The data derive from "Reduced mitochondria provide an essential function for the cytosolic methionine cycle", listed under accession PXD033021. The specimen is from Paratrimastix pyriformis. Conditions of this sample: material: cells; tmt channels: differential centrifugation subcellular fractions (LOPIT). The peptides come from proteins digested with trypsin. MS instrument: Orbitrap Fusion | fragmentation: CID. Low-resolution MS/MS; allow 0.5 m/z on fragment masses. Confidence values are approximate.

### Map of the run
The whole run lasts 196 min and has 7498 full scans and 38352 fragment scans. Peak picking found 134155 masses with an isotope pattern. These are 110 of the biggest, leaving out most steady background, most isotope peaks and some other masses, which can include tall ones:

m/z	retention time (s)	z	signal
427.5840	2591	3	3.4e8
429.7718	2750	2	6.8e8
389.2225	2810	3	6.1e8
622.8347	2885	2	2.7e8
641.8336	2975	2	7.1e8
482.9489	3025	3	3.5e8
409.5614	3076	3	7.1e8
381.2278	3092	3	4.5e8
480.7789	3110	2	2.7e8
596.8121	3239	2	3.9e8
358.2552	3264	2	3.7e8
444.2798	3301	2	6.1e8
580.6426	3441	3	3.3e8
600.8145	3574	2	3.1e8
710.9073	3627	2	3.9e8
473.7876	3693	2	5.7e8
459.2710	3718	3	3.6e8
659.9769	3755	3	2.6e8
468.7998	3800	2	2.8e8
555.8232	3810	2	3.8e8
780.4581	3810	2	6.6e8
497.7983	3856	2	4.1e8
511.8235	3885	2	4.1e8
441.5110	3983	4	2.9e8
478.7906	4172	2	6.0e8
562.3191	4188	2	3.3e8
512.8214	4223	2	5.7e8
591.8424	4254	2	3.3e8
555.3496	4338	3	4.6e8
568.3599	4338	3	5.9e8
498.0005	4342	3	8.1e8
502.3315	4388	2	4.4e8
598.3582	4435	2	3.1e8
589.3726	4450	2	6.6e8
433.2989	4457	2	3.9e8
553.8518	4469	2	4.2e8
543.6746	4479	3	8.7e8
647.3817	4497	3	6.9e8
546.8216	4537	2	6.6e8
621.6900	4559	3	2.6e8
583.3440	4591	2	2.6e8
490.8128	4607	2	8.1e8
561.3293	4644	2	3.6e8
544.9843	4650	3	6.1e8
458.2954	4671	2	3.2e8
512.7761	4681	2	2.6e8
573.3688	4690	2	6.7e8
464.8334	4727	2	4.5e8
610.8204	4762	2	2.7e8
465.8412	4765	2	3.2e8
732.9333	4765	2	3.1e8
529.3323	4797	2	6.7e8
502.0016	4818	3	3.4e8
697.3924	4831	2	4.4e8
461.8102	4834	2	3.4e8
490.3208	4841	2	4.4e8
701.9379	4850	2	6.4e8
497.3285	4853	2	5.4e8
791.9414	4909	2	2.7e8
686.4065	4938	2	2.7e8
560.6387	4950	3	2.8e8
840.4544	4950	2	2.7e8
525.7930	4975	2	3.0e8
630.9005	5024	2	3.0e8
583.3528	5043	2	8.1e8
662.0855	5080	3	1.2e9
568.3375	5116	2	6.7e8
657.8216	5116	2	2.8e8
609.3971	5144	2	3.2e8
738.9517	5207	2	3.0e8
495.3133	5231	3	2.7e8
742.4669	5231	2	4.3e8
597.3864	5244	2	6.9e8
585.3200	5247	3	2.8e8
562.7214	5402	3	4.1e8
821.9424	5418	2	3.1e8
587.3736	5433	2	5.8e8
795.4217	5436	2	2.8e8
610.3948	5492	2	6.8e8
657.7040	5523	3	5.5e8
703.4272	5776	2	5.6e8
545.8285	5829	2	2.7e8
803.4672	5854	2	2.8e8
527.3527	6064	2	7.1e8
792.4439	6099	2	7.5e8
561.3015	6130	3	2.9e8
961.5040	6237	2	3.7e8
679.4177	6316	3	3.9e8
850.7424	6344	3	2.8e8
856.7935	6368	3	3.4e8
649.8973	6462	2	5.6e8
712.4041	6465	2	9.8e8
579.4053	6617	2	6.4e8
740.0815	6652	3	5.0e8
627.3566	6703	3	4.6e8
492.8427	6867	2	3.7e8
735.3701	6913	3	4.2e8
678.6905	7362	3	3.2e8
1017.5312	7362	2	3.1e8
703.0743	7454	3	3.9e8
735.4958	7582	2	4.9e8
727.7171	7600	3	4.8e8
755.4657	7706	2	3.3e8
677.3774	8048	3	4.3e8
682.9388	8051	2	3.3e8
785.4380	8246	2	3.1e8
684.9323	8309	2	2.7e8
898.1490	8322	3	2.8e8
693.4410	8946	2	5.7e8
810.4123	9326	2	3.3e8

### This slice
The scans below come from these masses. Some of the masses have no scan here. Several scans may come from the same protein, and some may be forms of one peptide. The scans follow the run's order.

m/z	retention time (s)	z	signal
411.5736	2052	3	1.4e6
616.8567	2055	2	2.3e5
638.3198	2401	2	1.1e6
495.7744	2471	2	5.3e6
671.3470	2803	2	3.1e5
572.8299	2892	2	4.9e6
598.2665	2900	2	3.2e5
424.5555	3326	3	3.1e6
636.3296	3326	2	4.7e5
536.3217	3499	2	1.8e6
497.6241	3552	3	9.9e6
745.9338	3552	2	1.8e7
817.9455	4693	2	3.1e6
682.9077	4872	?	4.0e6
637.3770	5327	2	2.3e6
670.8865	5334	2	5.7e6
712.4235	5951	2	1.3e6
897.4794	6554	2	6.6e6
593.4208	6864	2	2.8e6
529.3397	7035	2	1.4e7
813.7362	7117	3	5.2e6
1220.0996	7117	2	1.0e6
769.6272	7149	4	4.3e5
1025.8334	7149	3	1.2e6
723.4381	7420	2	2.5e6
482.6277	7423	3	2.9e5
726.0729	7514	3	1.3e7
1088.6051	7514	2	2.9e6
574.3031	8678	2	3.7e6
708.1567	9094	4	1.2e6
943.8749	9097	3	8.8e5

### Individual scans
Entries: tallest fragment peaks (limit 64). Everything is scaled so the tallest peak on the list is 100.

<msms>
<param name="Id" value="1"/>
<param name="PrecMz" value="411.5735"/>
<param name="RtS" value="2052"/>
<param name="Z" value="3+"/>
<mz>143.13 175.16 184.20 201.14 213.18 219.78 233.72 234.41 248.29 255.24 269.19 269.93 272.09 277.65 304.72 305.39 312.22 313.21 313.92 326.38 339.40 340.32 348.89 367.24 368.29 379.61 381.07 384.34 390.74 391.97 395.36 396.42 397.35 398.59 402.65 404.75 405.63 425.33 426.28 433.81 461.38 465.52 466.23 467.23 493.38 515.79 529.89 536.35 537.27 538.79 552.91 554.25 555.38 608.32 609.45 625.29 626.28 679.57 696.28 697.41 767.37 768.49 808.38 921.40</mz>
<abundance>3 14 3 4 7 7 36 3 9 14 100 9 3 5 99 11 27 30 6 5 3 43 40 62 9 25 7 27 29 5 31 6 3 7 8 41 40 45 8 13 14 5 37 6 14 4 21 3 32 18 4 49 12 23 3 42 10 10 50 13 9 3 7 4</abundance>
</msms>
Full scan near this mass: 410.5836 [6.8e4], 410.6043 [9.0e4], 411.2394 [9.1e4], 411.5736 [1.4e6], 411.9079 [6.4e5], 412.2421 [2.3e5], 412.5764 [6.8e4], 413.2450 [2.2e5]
Match: [+229.1629]-HVAAAELHR
Estimated confidence: 99%
Source protein: Glycosyl hydrolase family 13 catalytic domain-containing protein (PAPYR_4232, A0ABQ8UQ42)
What each peak is:
175.16  y1
184.20  b1++
213.18  y3++
233.72  b2++
269.19  b3++
277.65  y4++
304.72  b4++
312.22  y2
313.21  y5++
340.32  b5++
348.89  y6++
367.24  b1
368.29  b1 isotope
384.34  y7++
404.75  b6++
425.33  y3
426.28  y3 isotope
433.81  y8++
461.38  b7++
466.23  b2
467.23  b2 isotope
529.89  b8++
537.27  b3
554.25  y4
555.38  y4 isotope
608.32  b4
609.45  b4 isotope
625.29  y5
626.28  y5 isotope
696.28  y6
697.41  y6 isotope
767.37  y7
768.49  y7 isotope
808.38  b6
921.40  b7

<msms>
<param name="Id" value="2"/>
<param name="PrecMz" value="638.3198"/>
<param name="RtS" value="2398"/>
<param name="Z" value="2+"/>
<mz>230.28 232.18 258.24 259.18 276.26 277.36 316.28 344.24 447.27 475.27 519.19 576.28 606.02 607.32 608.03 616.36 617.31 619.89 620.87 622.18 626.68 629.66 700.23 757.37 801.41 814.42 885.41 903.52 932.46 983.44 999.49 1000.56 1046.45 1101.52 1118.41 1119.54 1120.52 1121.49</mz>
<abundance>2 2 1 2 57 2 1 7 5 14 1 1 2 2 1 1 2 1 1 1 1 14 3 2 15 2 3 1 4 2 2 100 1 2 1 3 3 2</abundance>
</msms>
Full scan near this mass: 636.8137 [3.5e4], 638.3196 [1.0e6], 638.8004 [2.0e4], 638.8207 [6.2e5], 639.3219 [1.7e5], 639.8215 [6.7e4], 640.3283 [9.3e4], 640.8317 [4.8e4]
Match: [+229.1629]-NMPQGGADTR
Estimated confidence: 99%
Source protein: Maintenance of ploidy protein mob1 (PAPYR_6537, A0ABQ8UF37)
What each peak is:
276.26  y2
344.24  b1
447.27  a2
475.27  b2
629.66  p-H2O++
700.23  b4
757.37  b5
801.41  y8
814.42  b6
885.41  b7
932.46  y9
983.44  b8-NH3
1000.56  b8
1101.52  b9

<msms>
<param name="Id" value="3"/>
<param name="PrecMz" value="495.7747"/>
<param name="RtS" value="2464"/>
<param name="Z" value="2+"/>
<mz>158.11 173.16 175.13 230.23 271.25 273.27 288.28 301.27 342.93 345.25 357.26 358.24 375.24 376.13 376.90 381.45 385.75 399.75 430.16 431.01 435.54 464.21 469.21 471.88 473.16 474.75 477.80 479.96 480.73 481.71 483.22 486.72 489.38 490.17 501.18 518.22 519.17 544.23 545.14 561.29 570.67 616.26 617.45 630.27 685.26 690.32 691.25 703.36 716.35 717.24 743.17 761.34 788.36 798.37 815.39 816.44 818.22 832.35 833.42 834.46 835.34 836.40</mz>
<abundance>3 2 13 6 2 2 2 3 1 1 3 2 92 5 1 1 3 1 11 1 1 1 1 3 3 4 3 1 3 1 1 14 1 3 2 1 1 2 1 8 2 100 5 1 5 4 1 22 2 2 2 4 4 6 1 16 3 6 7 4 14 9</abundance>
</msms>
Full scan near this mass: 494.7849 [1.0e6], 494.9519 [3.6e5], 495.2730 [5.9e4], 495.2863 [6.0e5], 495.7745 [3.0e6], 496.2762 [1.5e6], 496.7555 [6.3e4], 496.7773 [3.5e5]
Match: [+229.1629]-AEADSIR
Estimated confidence: 99%
Source protein: Thioredoxin reductase (PAPYR_1168, A0ABQ8US97)
What each peak is:
158.11  y1-NH3
175.13  y1
271.25  y2-NH3
273.27  a1
288.28  y2
301.27  b1
357.26  y3-H2O
375.24  y3
376.13  y3 isotope
430.16  b2
431.01  b2 isotope
486.72  p-H2O++
490.17  y4
501.18  b3
561.29  y5
616.26  b4
617.45  b4 isotope
685.26  b5-H2O
690.32  y6
691.25  y6 isotope
703.36  b5
798.37  b6-H2O
816.44  b6

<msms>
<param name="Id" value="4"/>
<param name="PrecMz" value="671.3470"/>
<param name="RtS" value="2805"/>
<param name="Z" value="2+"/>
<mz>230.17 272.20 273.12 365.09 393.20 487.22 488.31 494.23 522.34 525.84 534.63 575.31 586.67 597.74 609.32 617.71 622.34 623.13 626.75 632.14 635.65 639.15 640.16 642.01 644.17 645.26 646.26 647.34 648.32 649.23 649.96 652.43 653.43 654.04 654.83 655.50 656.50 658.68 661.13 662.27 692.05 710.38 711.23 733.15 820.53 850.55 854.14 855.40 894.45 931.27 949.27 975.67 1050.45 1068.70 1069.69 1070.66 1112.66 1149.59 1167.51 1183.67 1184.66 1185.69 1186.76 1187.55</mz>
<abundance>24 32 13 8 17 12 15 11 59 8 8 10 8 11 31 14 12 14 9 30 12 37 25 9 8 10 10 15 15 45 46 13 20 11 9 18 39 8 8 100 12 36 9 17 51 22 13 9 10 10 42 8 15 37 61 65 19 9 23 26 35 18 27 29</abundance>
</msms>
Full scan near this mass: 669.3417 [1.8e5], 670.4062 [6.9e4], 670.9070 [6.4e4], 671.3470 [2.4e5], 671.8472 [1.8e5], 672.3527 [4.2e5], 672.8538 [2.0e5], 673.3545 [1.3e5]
Match: [+229.1629]-YESTPSSSVR
Estimated confidence: 99%
Source protein: Uncharacterized protein (PAPYR_11163, A0ABQ8UBL0)
What each peak is:
365.09  a1
393.20  b1
494.23  a2
522.34  b2
609.32  b3
632.14  y6
662.27  p-H2O++
710.38  b4
711.23  b4 isotope
733.15  y7
820.53  y8
894.45  b6
949.27  y9
1050.45  b8-H2O
1068.70  b8
1149.59  b9-H2O
1167.51  b9

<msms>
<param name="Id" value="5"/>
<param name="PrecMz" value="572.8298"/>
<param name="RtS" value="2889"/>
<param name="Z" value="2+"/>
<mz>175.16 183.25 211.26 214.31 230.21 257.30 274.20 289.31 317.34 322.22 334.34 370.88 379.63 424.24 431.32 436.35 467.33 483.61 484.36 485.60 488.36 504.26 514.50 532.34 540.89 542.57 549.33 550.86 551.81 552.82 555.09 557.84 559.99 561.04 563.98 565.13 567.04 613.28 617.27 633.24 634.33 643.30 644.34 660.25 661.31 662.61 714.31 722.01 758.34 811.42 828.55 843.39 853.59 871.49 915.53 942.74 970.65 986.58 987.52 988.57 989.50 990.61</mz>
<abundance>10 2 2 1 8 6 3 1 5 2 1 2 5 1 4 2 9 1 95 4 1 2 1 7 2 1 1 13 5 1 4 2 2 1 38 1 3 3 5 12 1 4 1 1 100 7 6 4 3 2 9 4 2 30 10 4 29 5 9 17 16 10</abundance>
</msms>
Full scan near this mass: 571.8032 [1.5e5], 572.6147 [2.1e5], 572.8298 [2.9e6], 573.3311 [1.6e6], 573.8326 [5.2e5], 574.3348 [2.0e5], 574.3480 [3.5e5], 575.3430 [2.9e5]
Match: [+229.1629]-SNTEPIVR
Estimated confidence: 99%
Source protein: Phosphomannomutase (PAPYR_8123, A0ABQ8UBI2)
What each peak is:
175.16  y1
257.30  y2-NH3
274.20  y2
317.34  b1
431.32  b2
467.33  y4-NH3
484.36  y4
532.34  b3
563.98  p-H2O++
613.28  y5
643.30  b4-H2O
661.31  b4
714.31  y6
758.34  b5
811.42  y7-NH3
828.55  y7
871.49  b6
970.65  b7

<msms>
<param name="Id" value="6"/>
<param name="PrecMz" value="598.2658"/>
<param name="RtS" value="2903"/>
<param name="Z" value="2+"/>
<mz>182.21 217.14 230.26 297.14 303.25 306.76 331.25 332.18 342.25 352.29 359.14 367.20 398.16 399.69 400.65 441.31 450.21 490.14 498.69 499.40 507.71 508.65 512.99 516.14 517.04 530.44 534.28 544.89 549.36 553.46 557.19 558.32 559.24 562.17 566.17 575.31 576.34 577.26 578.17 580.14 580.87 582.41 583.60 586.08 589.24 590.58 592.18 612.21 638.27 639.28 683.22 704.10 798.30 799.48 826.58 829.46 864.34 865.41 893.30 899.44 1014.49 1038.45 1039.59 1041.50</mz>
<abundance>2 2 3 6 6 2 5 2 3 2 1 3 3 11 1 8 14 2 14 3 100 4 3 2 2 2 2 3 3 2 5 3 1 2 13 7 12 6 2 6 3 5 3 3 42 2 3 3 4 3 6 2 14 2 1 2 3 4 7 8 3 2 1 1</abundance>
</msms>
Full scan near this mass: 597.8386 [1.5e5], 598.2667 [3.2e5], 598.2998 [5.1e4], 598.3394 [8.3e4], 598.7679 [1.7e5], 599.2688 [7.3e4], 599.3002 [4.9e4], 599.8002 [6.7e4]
Match: [+229.1629]-HMNADTDY
Estimated confidence: 99%
Source protein: Maltose/maltodextrin-binding periplasmic protein (malE, P0AEX9, Escherichia coli)
What each peak is:
297.14  y2
367.20  b1
398.16  y3
399.69  b5++
441.31  b6-H2O++
450.21  b6++
498.69  b7-H2O++ or b2
507.71  b7++
566.17  y5-H2O
589.24  p-H2O++
612.21  b3
683.22  b4
798.30  b5
799.48  b5 isotope
899.44  b6
1014.49  b7

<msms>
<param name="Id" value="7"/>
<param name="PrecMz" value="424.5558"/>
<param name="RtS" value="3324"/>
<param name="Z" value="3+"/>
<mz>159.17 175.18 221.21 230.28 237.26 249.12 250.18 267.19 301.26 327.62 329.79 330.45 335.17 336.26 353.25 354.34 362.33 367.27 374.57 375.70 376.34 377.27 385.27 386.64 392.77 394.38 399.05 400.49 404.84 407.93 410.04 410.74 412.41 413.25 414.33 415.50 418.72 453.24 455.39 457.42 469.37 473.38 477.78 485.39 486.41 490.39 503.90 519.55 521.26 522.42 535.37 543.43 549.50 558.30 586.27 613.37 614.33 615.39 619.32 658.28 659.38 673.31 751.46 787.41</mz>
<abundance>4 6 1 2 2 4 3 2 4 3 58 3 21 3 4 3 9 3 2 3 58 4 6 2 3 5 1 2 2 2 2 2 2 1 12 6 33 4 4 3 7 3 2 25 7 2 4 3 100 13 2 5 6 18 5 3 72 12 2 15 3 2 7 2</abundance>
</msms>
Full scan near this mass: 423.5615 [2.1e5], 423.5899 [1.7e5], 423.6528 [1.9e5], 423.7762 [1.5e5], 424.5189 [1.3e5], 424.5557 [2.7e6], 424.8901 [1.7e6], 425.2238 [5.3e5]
Match: [+229.1629]-ALAEHWC[+57.0215]R
Estimated confidence: 99%
Source protein: Phosphomannomutase (PAPYR_8123, A0ABQ8UBI2)
What each peak is:
159.17  immonium W
175.18  y1
301.26  b1
329.79  y4++
335.17  y2
376.34  b5++
394.38  y5++
414.33  b2
418.72  p-H2O+++
457.42  a3
469.37  b6++
485.39  b3
521.26  y3
522.42  y3 isotope
614.33  b4
615.39  b4 isotope
658.28  y4
659.38  y4 isotope
751.46  b5

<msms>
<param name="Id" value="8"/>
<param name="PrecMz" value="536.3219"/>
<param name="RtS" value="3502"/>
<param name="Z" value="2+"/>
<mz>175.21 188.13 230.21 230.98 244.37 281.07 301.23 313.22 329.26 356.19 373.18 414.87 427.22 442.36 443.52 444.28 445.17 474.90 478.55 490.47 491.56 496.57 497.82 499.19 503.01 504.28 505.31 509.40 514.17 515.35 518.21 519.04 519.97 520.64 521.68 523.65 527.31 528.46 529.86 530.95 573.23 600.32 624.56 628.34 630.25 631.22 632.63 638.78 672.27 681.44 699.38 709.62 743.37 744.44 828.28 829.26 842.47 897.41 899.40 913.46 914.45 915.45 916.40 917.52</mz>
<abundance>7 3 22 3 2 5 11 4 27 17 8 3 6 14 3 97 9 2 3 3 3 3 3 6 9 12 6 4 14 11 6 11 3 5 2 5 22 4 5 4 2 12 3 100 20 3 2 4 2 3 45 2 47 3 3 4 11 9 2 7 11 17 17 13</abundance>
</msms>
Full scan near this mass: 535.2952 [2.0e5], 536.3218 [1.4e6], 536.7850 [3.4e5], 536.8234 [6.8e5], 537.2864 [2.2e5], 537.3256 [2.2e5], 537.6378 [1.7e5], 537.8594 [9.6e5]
Match: [+229.1629]-VIGEAPTR
Estimated confidence: 99%
Source protein: Phosphomannomutase (PAPYR_8123, A0ABQ8UBI2)
What each peak is:
175.21  y1
301.23  a1
329.26  b1
356.19  y3-NH3
373.18  y3
427.22  y4-NH3
442.36  b2
443.52  b2 isotope
444.28  y4
445.17  y4 isotope
527.31  p-H2O++
573.23  y5
600.32  a4
628.34  b4
630.25  y6
631.22  y6 isotope
681.44  b5-H2O
699.38  b5
743.37  y7
744.44  y7 isotope
897.41  b7

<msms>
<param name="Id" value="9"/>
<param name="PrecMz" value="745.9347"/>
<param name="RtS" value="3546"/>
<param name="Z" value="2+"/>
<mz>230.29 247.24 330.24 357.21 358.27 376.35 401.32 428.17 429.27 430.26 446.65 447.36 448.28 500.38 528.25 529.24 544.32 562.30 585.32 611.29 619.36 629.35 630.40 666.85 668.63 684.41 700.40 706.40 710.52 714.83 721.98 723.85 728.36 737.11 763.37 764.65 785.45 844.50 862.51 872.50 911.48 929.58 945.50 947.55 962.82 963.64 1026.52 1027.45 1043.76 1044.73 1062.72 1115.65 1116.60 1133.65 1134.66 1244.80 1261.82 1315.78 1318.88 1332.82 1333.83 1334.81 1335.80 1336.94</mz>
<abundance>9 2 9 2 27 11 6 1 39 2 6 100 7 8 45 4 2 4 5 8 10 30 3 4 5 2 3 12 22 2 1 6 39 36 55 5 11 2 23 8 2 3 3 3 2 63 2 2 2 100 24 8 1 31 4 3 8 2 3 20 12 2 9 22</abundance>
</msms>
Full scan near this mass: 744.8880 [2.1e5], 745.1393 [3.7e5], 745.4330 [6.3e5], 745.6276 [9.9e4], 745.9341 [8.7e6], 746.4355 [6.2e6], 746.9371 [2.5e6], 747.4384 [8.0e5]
Match: [+229.1629]-QAVTVGSGDAK[+229.1629]
Estimated confidence: 99%
Source protein: MIP plasma membrane transporter (PAPYR_6972, A0ABQ8UE09)
What each peak is:
330.24  a1
358.27  b1
376.35  y1
401.32  a2
429.27  b2
447.36  y2
448.28  y2 isotope
500.38  a3
528.25  b3
529.24  b3 isotope
544.32  y3-H2O
562.30  y3
611.29  b4-H2O
619.36  y4
629.35  b4
630.40  b4 isotope
700.40  a5
706.40  y5
710.52  b5-H2O
728.36  b5
737.11  p-H2O++
763.37  y6
785.45  b6
862.51  y7
872.50  b7
911.48  b8-H2O
929.58  b8
945.50  y8-H2O
963.64  y8
1026.52  b9-H2O
1027.45  b9-NH3
1044.73  b9
1062.72  y9
1115.65  b10
1133.65  y10
1134.66  y10 isotope

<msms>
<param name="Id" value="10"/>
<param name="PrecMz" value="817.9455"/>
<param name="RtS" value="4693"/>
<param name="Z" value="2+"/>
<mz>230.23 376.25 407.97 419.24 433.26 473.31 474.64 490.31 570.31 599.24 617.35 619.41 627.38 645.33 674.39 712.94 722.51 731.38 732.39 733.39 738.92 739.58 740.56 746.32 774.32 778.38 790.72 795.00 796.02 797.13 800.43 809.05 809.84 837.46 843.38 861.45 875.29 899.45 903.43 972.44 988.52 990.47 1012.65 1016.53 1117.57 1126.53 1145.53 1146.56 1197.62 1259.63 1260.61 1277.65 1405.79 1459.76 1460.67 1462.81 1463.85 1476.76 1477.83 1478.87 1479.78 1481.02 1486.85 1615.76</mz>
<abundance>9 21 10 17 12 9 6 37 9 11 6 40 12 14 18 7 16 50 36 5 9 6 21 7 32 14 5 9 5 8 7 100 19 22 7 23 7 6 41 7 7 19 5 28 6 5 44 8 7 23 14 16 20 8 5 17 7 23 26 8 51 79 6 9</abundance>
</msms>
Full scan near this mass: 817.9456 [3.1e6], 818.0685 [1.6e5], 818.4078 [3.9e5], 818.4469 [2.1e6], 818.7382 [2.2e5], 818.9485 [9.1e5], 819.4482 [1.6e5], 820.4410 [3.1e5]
Match: [+42.0106]-MNK[+229.1629]EEIENK[+229.1629]
Estimated confidence: 99%
Source protein: Apoptosis inhibitory 5 (PAPYR_4400, A0ABQ8UMG6)
What each peak is:
376.25  y1
473.31  y2-NH3
490.31  y2
617.35  a3
619.41  y3
627.38  b3-H2O
645.33  b3
674.39  y7++
722.51  y8-H2O++
731.38  y8++
732.39  y4
733.39  y4 isotope
746.32  a4
774.32  b4
809.05  p-H2O++
843.38  y5-H2O
861.45  y5
903.43  b5
972.44  y6-H2O
988.52  a6
990.47  y6
1016.53  b6
1117.57  a7
1145.53  b7
1146.56  b7 isotope
1259.63  b8
1260.61  b8 isotope

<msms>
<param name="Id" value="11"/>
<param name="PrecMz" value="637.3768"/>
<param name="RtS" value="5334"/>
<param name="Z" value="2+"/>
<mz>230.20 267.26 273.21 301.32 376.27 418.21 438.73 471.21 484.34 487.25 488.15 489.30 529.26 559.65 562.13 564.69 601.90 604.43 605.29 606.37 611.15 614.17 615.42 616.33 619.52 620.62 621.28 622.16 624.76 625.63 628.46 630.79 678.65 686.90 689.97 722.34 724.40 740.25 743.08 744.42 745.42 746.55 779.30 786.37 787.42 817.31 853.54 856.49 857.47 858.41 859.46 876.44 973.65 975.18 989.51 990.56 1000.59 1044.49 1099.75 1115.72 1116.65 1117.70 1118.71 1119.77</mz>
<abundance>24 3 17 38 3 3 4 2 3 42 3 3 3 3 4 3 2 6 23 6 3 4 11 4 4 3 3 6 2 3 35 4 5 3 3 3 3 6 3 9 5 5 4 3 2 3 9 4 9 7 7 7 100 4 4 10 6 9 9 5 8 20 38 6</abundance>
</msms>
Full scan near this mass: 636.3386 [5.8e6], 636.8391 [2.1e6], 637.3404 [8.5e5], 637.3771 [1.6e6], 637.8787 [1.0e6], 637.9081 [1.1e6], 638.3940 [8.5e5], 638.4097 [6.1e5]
Match: [+229.1629]-APPTGSLFVR
Estimated confidence: 99%
Source protein: Glycosyl hydrolase family 13 catalytic domain-containing protein (PAPYR_4232, A0ABQ8UQ42)
What each peak is:
273.21  a1
301.32  b1
487.25  y9++
604.43  y5-NH3
621.28  y5
628.46  p-H2O++
722.34  b6-H2O
853.54  b7
859.46  y8-NH3
876.44  y8
973.65  y9
1000.59  b8
1099.75  b9

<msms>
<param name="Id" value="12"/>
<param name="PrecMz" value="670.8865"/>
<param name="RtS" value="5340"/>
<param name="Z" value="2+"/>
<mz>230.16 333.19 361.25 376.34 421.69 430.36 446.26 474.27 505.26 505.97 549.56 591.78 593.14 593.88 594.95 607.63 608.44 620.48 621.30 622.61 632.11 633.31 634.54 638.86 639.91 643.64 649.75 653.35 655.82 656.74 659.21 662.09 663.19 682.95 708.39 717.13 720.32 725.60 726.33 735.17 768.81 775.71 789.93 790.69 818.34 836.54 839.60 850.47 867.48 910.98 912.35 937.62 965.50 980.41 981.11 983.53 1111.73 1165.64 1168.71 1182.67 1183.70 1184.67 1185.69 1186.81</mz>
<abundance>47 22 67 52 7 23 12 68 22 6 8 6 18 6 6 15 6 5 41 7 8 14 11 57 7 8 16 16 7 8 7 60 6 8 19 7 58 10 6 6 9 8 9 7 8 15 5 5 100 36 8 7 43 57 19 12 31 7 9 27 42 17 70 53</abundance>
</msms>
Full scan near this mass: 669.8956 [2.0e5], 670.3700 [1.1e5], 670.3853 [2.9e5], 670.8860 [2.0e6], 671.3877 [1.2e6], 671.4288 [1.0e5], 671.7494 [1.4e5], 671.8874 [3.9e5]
Match: [+229.1629]-MIFSQEK[+229.1629]
Estimated confidence: 99%
Source protein: Thioredoxin reductase (PAPYR_1168, A0ABQ8US97)
What each peak is:
333.19  a1
361.25  b1
376.34  y1
446.26  a2
474.27  b2
505.26  y2
621.30  b3
633.31  y3
662.09  p-H2O++
708.39  b4
720.32  y4
818.34  b5-H2O
836.54  b5
850.47  y5-NH3
867.48  y5
965.50  b6
980.41  y6

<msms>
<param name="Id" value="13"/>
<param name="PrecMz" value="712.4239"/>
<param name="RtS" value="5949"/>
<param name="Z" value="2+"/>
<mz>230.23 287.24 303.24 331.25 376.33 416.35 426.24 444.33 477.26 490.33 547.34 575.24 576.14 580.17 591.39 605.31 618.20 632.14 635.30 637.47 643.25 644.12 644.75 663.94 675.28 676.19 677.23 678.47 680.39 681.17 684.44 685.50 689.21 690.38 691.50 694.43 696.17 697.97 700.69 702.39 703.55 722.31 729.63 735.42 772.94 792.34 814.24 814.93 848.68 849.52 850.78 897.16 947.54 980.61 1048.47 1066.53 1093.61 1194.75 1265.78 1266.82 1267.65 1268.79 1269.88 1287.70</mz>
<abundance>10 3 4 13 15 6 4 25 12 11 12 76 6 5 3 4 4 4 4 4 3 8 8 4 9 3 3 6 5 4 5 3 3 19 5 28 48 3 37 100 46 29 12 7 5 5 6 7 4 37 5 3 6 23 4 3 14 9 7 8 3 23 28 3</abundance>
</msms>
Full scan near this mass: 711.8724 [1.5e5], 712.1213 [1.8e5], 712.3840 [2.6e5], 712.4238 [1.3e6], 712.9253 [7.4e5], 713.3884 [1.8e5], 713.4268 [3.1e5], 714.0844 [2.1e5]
Match: [+229.1629]-TLMFPQTK[+229.1629]
Estimated confidence: 99%
Source protein: Apoptosis inhibitory 5 (PAPYR_4400, A0ABQ8UMG6)
What each peak is:
303.24  a1
331.25  b1
376.33  y1
416.35  a2
426.24  b2-H2O
444.33  b2
477.26  y2
547.34  a3 or y7++
575.24  b3
576.14  b3 isotope
605.31  y3
684.44  y4-H2O
694.43  a4
702.39  y4
722.31  b4
849.52  y5
947.54  b6
980.61  y6
1048.47  b7
1093.61  y7

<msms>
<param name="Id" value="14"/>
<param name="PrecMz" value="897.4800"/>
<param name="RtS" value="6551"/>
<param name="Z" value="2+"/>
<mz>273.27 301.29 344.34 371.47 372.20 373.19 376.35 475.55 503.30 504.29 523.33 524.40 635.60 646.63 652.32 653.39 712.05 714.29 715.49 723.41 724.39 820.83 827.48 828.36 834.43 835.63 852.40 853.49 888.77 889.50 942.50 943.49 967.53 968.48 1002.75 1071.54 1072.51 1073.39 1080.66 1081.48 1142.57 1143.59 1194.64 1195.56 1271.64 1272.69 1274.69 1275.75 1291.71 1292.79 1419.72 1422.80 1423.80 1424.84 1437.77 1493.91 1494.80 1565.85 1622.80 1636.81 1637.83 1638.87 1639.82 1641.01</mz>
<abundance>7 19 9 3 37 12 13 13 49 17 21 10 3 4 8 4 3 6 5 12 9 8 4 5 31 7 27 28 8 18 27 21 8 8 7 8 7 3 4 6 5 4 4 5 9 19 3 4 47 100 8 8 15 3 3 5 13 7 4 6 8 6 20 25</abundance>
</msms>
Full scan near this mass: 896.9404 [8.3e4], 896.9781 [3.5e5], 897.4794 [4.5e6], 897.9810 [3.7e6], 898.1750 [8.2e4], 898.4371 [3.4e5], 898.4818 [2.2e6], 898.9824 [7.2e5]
Match: [+229.1629]-AAMPNLDEAEFK[+229.1629]
Estimated confidence: 99%
Source protein: Apoptosis inhibitory 5 (PAPYR_4400, A0ABQ8UMG6)
What each peak is:
273.27  a1
301.29  b1
344.34  a2
372.20  b2
373.19  b2 isotope
376.35  y1
503.30  b3
504.29  b3 isotope
523.33  y2
652.32  y3
653.39  y3 isotope
712.05  y10++
714.29  b5
723.41  y4
827.48  b6
834.43  y5-H2O
835.63  y5-H2O isotope
852.40  y5
888.77  p-H2O++
942.50  b7
967.53  y6
1071.54  b8
1072.51  b8 isotope
1080.66  y7
1142.57  b9
1143.59  b9 isotope
1194.64  y8
1271.64  b10
1274.69  y9-NH3
1291.71  y9
1422.80  y10
1493.91  y11

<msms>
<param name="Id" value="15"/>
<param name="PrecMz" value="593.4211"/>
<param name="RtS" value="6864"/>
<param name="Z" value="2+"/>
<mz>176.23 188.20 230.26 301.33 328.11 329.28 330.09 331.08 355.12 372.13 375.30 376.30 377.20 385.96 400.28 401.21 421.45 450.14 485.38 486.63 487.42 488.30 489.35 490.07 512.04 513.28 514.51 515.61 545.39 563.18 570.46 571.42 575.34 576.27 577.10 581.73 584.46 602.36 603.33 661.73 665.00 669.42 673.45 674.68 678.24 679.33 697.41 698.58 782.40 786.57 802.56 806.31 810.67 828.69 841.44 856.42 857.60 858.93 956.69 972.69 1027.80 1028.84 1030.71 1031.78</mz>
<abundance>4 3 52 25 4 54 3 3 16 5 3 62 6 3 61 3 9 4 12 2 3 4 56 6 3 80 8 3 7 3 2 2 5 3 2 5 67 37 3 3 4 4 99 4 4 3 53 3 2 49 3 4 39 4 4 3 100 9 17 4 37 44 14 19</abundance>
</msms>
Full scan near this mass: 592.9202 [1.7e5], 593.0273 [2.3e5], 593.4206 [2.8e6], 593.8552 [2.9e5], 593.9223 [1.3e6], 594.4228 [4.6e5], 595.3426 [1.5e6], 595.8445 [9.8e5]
Match: [+229.1629]-VAIALLK[+229.1629]
Estimated confidence: 99%
Source protein: Growth hormone regulated TBC protein 1 A (PAPYR_10206, A0ABQ8U6H7)
What each peak is:
301.33  a1
329.28  b1
376.30  y1
377.20  y1 isotope
400.28  b2
401.21  b2 isotope
485.38  a3
489.35  y2
513.28  b3
602.36  y3
603.33  y3 isotope
673.45  y4
697.41  b5
698.58  b5 isotope
786.57  y5
810.67  b6
857.60  y6

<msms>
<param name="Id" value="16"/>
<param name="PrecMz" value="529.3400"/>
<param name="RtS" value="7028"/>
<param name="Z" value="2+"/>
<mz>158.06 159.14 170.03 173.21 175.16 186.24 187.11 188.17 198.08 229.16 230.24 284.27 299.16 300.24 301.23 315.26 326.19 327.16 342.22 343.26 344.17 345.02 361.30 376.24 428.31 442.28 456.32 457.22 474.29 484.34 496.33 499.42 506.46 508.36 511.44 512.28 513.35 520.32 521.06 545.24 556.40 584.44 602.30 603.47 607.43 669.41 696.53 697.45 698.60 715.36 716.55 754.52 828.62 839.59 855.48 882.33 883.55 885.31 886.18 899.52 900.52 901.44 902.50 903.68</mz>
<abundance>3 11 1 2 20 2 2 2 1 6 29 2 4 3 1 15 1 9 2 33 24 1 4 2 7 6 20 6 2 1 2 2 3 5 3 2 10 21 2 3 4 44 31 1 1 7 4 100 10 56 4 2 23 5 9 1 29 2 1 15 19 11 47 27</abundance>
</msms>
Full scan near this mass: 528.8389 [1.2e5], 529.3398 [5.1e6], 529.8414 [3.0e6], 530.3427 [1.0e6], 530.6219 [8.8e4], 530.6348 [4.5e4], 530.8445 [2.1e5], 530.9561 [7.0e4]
Match: [+229.1629]-LIGALWR
Estimated confidence: 99%
Source protein: Thioredoxin reductase (PAPYR_1168, A0ABQ8US97)
What each peak is:
158.06  y1-NH3
159.14  immonium W
175.16  y1
315.26  a1
343.26  b1
361.30  y2
428.31  a2
456.32  b2
474.29  y3
513.35  b3
520.32  p-H2O++
545.24  y4
556.40  a4
584.44  b4
602.30  y5
603.47  y5 isotope
697.45  b5
698.60  b5 isotope
715.36  y6
716.55  y6 isotope
883.55  b6

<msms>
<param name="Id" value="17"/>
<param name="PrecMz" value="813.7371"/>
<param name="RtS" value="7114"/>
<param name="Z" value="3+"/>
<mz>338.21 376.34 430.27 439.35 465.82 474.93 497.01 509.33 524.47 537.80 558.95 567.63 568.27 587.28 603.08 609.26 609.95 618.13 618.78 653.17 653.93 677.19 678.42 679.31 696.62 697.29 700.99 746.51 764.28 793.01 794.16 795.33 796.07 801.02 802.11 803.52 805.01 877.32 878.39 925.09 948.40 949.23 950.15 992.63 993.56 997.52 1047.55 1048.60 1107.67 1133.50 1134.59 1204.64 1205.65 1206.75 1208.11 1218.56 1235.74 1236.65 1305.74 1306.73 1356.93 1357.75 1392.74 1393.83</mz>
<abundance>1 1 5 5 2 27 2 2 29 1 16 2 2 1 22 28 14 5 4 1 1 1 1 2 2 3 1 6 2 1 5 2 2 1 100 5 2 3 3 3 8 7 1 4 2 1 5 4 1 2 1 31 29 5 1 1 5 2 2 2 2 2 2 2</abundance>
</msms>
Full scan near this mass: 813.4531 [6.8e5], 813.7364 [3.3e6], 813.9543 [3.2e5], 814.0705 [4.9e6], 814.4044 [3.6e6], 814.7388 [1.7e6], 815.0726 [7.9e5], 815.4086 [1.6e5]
Match: [+229.1629]-AC[+57.0215]SESLAVSTPDPDLDTLYR
Estimated confidence: 99%
Source protein: Apoptosis inhibitory 5 (PAPYR_4400, A0ABQ8UMG6)
What each peak is:
474.93  b7++
497.01  y8++
524.47  b8++
558.95  b9-H2O++
603.08  y10++
609.26  b10-H2O++
948.40  b7
992.63  y8
993.56  y8 isotope
1047.55  b8
1048.60  b8 isotope
1204.64  y10
1205.65  y10 isotope
1235.74  b10
1236.65  b10 isotope
1305.74  y11
1306.73  y11 isotope
1392.74  y12

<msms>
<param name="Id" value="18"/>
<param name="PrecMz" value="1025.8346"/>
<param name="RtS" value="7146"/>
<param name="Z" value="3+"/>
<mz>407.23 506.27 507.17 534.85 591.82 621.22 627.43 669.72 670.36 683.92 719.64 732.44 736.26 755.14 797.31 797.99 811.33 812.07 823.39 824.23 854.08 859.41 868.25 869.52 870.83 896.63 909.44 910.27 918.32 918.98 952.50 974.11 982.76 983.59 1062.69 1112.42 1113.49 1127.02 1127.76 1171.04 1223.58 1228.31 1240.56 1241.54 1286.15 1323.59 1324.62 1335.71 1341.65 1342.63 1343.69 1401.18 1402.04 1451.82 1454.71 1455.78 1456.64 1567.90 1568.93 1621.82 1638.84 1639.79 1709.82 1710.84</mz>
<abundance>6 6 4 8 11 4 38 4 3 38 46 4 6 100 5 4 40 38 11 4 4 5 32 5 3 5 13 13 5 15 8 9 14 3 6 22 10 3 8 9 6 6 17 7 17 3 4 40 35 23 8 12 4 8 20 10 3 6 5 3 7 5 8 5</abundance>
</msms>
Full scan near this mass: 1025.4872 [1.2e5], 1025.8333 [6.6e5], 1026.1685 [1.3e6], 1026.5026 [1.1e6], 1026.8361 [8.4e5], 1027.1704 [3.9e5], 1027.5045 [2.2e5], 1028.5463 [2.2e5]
Match: [+229.1629]-NYPQHAQNAIAALITQC[+57.0215]ESDDVMTR
Estimated confidence: 99%
Source protein: Apoptosis inhibitory 5 (PAPYR_4400, A0ABQ8UMG6)
What each peak is:
407.23  y3
506.27  y4
534.85  b7++
591.82  b8++
627.43  b9++
683.92  b10++
719.64  b11++
732.44  b4
736.26  y6
755.14  b12++
811.33  b13++
823.39  y7
824.23  y7 isotope
868.25  b14++
869.52  b5
909.44  b15-H2O++
918.98  b15++
952.50  y8
982.76  b16++
1062.69  b17++
1112.42  y9
1113.49  y9 isotope
1171.04  b19++
1223.58  y10-NH3
1240.56  y10
1241.54  y10 isotope
1323.59  y11-H2O
1324.62  y11-NH3
1341.65  y11
1342.63  y11 isotope
1454.71  y12
1455.78  y12 isotope
1567.90  y13
1568.93  y13 isotope
1638.84  y14
1639.79  y14 isotope
1709.82  y15
1710.84  y15 isotope

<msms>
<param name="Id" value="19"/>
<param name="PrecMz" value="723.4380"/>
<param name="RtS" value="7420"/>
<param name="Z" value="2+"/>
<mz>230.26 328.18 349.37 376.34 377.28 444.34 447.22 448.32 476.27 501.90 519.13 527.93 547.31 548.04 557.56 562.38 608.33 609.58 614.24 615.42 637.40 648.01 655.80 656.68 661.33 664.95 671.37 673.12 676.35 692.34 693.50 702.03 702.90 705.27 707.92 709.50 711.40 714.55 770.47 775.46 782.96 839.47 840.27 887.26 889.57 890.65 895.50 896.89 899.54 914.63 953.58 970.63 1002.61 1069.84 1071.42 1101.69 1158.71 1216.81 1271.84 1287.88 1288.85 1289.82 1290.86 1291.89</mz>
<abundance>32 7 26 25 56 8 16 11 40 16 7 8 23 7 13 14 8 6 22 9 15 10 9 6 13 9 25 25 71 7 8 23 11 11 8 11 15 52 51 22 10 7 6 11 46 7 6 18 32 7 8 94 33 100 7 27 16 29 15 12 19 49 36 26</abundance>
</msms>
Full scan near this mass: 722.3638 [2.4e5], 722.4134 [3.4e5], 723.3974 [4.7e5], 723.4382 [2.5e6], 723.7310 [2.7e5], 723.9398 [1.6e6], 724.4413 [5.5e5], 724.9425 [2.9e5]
Match: [+229.1629]-FVAEVNLVGIR
Estimated confidence: 99%
Source protein: Glycosyl hydrolase family 13 catalytic domain-containing protein (PAPYR_4232, A0ABQ8UQ42)
What each peak is:
328.18  y3-NH3
349.37  a1
377.28  b1
444.34  y4
476.27  b2
547.31  b3
671.37  y6
676.35  b4
714.55  p-H2O++
770.47  y7
775.46  b5
889.57  b6
890.65  b6 isotope
899.54  y8
953.58  y9-NH3
970.63  y9
1002.61  b7
1069.84  y10
1101.69  b8
1158.71  b9
1271.84  b10

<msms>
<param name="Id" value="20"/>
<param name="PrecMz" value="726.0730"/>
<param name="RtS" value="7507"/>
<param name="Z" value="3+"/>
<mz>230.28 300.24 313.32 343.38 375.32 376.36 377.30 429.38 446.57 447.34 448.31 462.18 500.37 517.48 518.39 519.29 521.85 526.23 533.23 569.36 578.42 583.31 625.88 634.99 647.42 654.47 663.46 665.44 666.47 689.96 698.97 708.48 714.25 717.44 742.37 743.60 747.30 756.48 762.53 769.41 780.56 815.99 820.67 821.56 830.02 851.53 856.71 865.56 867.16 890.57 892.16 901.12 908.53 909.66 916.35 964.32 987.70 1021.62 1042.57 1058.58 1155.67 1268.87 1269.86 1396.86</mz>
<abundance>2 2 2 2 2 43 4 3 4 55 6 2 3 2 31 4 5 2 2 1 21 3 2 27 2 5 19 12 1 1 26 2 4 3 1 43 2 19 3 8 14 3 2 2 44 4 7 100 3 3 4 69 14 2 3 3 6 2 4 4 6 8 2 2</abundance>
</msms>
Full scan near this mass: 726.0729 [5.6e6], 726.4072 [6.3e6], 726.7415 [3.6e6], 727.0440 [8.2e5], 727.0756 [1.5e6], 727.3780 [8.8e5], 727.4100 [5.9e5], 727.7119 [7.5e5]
Match: [+229.1629]-INTGQPSDLLGADFAAK[+229.1629]
Estimated confidence: 99%
Source protein: Apoptosis inhibitory 5 (PAPYR_4400, A0ABQ8UMG6)
What each peak is:
376.36  y1
377.30  y1 isotope
447.34  y2
448.31  y2 isotope
500.37  y3-H2O
518.39  y3
519.29  y3 isotope
521.85  b8++
578.42  b9++
634.99  b10++
654.47  b11-H2O++
663.46  b11++
665.44  y4
666.47  y4 isotope
698.97  b12++
717.44  y12++
743.60  b5
756.48  b13++
762.53  y5-H2O
780.56  y5
830.02  b14++
851.53  y6
865.56  b15++
890.57  y7-H2O
892.16  b16-H2O++
901.12  b16++
908.53  y7
909.66  y7 isotope
1021.62  y8
1042.57  b8
1155.67  b9
1268.87  b10
1269.86  b10 isotope
1396.86  b12

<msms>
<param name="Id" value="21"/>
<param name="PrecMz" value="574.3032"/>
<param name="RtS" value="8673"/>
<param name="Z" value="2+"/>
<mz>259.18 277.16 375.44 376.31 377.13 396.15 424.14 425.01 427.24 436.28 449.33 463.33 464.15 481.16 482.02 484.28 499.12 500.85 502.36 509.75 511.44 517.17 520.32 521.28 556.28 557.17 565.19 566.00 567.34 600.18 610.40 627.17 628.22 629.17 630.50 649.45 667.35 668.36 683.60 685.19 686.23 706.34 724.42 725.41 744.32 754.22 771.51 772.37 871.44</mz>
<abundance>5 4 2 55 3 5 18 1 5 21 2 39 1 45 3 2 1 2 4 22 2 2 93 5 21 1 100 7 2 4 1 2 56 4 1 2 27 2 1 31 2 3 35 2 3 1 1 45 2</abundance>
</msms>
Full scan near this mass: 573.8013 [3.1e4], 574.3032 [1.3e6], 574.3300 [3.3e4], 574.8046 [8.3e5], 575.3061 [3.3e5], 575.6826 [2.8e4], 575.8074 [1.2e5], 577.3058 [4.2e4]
Match: [+42.0106]-SFFGFGSK[+229.1629]
Estimated confidence: 99%
Source protein: Maintenance of ploidy protein mob1 (PAPYR_6537, A0ABQ8UF37)
What each peak is:
259.18  b2-H2O
277.16  b2
376.31  y1
377.13  y1 isotope
396.15  a3
424.14  b3
425.01  b3 isotope
427.24  y6-H2O++
436.28  y6++
463.33  y2
464.15  y2 isotope
481.16  b4
482.02  b4 isotope
502.36  y3-H2O
509.75  y7++
520.32  y3
521.28  y3 isotope
565.19  p-H2O++
600.18  a5
628.22  b5
629.17  b5 isotope
667.35  y4
668.36  y4 isotope
685.19  b6
686.23  b6 isotope
706.34  y5-H2O
724.42  y5
725.41  y5 isotope
744.32  a7
772.37  b7

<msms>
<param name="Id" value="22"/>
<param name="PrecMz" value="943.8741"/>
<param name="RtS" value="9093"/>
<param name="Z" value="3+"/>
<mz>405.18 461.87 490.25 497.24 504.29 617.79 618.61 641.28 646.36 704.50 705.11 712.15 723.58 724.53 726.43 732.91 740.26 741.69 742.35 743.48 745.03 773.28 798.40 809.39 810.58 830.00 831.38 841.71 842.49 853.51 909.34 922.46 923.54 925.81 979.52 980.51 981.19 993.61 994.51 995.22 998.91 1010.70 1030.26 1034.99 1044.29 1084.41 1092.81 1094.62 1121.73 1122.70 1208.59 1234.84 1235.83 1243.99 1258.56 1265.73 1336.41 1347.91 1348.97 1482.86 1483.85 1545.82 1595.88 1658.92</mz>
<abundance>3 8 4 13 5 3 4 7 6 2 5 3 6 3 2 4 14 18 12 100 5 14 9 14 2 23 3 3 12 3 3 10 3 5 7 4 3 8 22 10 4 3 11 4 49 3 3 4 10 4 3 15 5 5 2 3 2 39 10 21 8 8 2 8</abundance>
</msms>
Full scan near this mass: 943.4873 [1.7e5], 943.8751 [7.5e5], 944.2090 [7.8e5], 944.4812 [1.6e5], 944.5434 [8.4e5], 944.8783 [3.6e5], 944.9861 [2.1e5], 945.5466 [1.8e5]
Match: [+229.1629]-LVGFYLAQILPQYDHVPAAQK[+229.1629]
Estimated confidence: 99%
Source protein: Apoptosis inhibitory 5 (PAPYR_4400, A0ABQ8UMG6)
What each peak is:
497.24  b7++
504.29  y2
726.43  y5-NH3
741.69  y11++
743.48  y5
798.40  y12++
809.39  b5
810.58  b5 isotope
830.00  y20+++
842.49  y6
922.46  b6
923.54  b6 isotope
979.52  y7
980.51  y7 isotope
993.61  b7
994.51  b15++
1044.29  b16++
1094.62  y8
1121.73  b8
1122.70  b8 isotope
1234.84  b9
1235.83  b9 isotope
1347.91  b10
1348.97  b10 isotope
1482.86  y11
1483.85  y11 isotope
1595.88  y12

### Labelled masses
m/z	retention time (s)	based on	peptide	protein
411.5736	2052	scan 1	[+229.1629]-HVAAAELHR	Glycosyl hydrolase family 13 catalytic domain-containing protein (A0ABQ8UQ42)
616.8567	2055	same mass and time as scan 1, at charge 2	[+229.1629]-HVAAAELHR	Glycosyl hydrolase family 13 catalytic domain-containing protein (A0ABQ8UQ42)
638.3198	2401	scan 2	[+229.1629]-NMPQGGADTR	Maintenance of ploidy protein mob1 (A0ABQ8UF37)
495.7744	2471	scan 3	[+229.1629]-AEADSIR	Thioredoxin reductase (A0ABQ8US97)
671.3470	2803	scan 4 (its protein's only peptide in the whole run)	[+229.1629]-YESTPSSSVR	Uncharacterized protein (A0ABQ8UBL0) (rests on one peptide)
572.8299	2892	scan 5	[+229.1629]-SNTEPIVR	Phosphomannomutase (A0ABQ8UBI2)
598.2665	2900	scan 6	[+229.1629]-HMNADTDY	malE
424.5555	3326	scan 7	[+229.1629]-ALAEHWC[+57.0215]R	Phosphomannomutase (A0ABQ8UBI2)
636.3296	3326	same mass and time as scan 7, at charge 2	[+229.1629]-ALAEHWC[+57.0215]R	Phosphomannomutase (A0ABQ8UBI2)
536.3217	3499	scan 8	[+229.1629]-VIGEAPTR	Phosphomannomutase (A0ABQ8UBI2)
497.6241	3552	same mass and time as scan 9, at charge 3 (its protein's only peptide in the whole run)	[+229.1629]-QAVTVGSGDAK[+229.1629]	MIP plasma membrane transporter (A0ABQ8UE09) (rests on one peptide)
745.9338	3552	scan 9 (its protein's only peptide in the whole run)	[+229.1629]-QAVTVGSGDAK[+229.1629]	MIP plasma membrane transporter (A0ABQ8UE09) (rests on one peptide)
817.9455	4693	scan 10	[+42.0106]-MNK[+229.1629]EEIENK[+229.1629]	Apoptosis inhibitory 5 (A0ABQ8UMG6)
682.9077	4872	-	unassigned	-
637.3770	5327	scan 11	[+229.1629]-APPTGSLFVR	Glycosyl hydrolase family 13 catalytic domain-containing protein (A0ABQ8UQ42)
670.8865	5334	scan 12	[+229.1629]-MIFSQEK[+229.1629]	Thioredoxin reductase (A0ABQ8US97)
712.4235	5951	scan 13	[+229.1629]-TLMFPQTK[+229.1629]	Apoptosis inhibitory 5 (A0ABQ8UMG6)
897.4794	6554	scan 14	[+229.1629]-AAMPNLDEAEFK[+229.1629]	Apoptosis inhibitory 5 (A0ABQ8UMG6)
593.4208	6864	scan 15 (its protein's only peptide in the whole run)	[+229.1629]-VAIALLK[+229.1629]	Growth hormone regulated TBC protein 1 A (A0ABQ8U6H7) (rests on one peptide)
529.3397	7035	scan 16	[+229.1629]-LIGALWR	Thioredoxin reductase (A0ABQ8US97)
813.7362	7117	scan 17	[+229.1629]-AC[+57.0215]SESLAVSTPDPDLDTLYR	Apoptosis inhibitory 5 (A0ABQ8UMG6)
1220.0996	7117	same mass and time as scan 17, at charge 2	[+229.1629]-AC[+57.0215]SESLAVSTPDPDLDTLYR	Apoptosis inhibitory 5 (A0ABQ8UMG6)
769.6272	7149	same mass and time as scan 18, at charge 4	[+229.1629]-NYPQHAQNAIAALITQC[+57.0215]ESDDVMTR	Apoptosis inhibitory 5 (A0ABQ8UMG6)
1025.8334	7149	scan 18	[+229.1629]-NYPQHAQNAIAALITQC[+57.0215]ESDDVMTR	Apoptosis inhibitory 5 (A0ABQ8UMG6)
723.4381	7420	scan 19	[+229.1629]-FVAEVNLVGIR	Glycosyl hydrolase family 13 catalytic domain-containing protein (A0ABQ8UQ42)
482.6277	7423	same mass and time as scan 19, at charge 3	[+229.1629]-FVAEVNLVGIR	Glycosyl hydrolase family 13 catalytic domain-containing protein (A0ABQ8UQ42)
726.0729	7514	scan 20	[+229.1629]-INTGQPSDLLGADFAAK[+229.1629]	Apoptosis inhibitory 5 (A0ABQ8UMG6)
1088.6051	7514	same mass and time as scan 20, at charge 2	[+229.1629]-INTGQPSDLLGADFAAK[+229.1629]	Apoptosis inhibitory 5 (A0ABQ8UMG6)
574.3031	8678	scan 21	[+42.0106]-SFFGFGSK[+229.1629]	Maintenance of ploidy protein mob1 (A0ABQ8UF37)
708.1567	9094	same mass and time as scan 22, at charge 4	[+229.1629]-LVGFYLAQILPQYDHVPAAQK[+229.1629]	Apoptosis inhibitory 5 (A0ABQ8UMG6)
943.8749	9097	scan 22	[+229.1629]-LVGFYLAQILPQYDHVPAAQK[+229.1629]	Apoptosis inhibitory 5 (A0ABQ8UMG6)

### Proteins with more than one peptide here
- Scans 1, 11 and 19: 3 peptides of Glycosyl hydrolase family 13 catalytic domain-containing protein (PAPYR_4232, A0ABQ8UQ42). These scans cover residues 147-156, 238-248 and 309-317 of its 471 residues.
- Scans 2 and 21: 2 peptides of Maintenance of ploidy protein mob1 (PAPYR_6537, A0ABQ8UF37). These scans cover residues 2-9 and 16-25 of its 216 residues.
- Scans 3, 12 and 16: 3 peptides of Thioredoxin reductase (PAPYR_1168, A0ABQ8US97). These scans cover residues 65-71, 98-104 and 123-129 of its 208 residues.
- Scans 5, 7 and 8: 3 peptides of Phosphomannomutase (PAPYR_8123, A0ABQ8UBI2). These scans cover residues 774-797 of its 811 residues.
- Scans 10, 13, 14, 17, 18, 20 and 22: 7 peptides of Apoptosis inhibitory 5 (PAPYR_4400, A0ABQ8UMG6). These scans cover residues 1-29, 74-98, 159-166, 214-225, 307-327 and 371-387 of its 711 residues.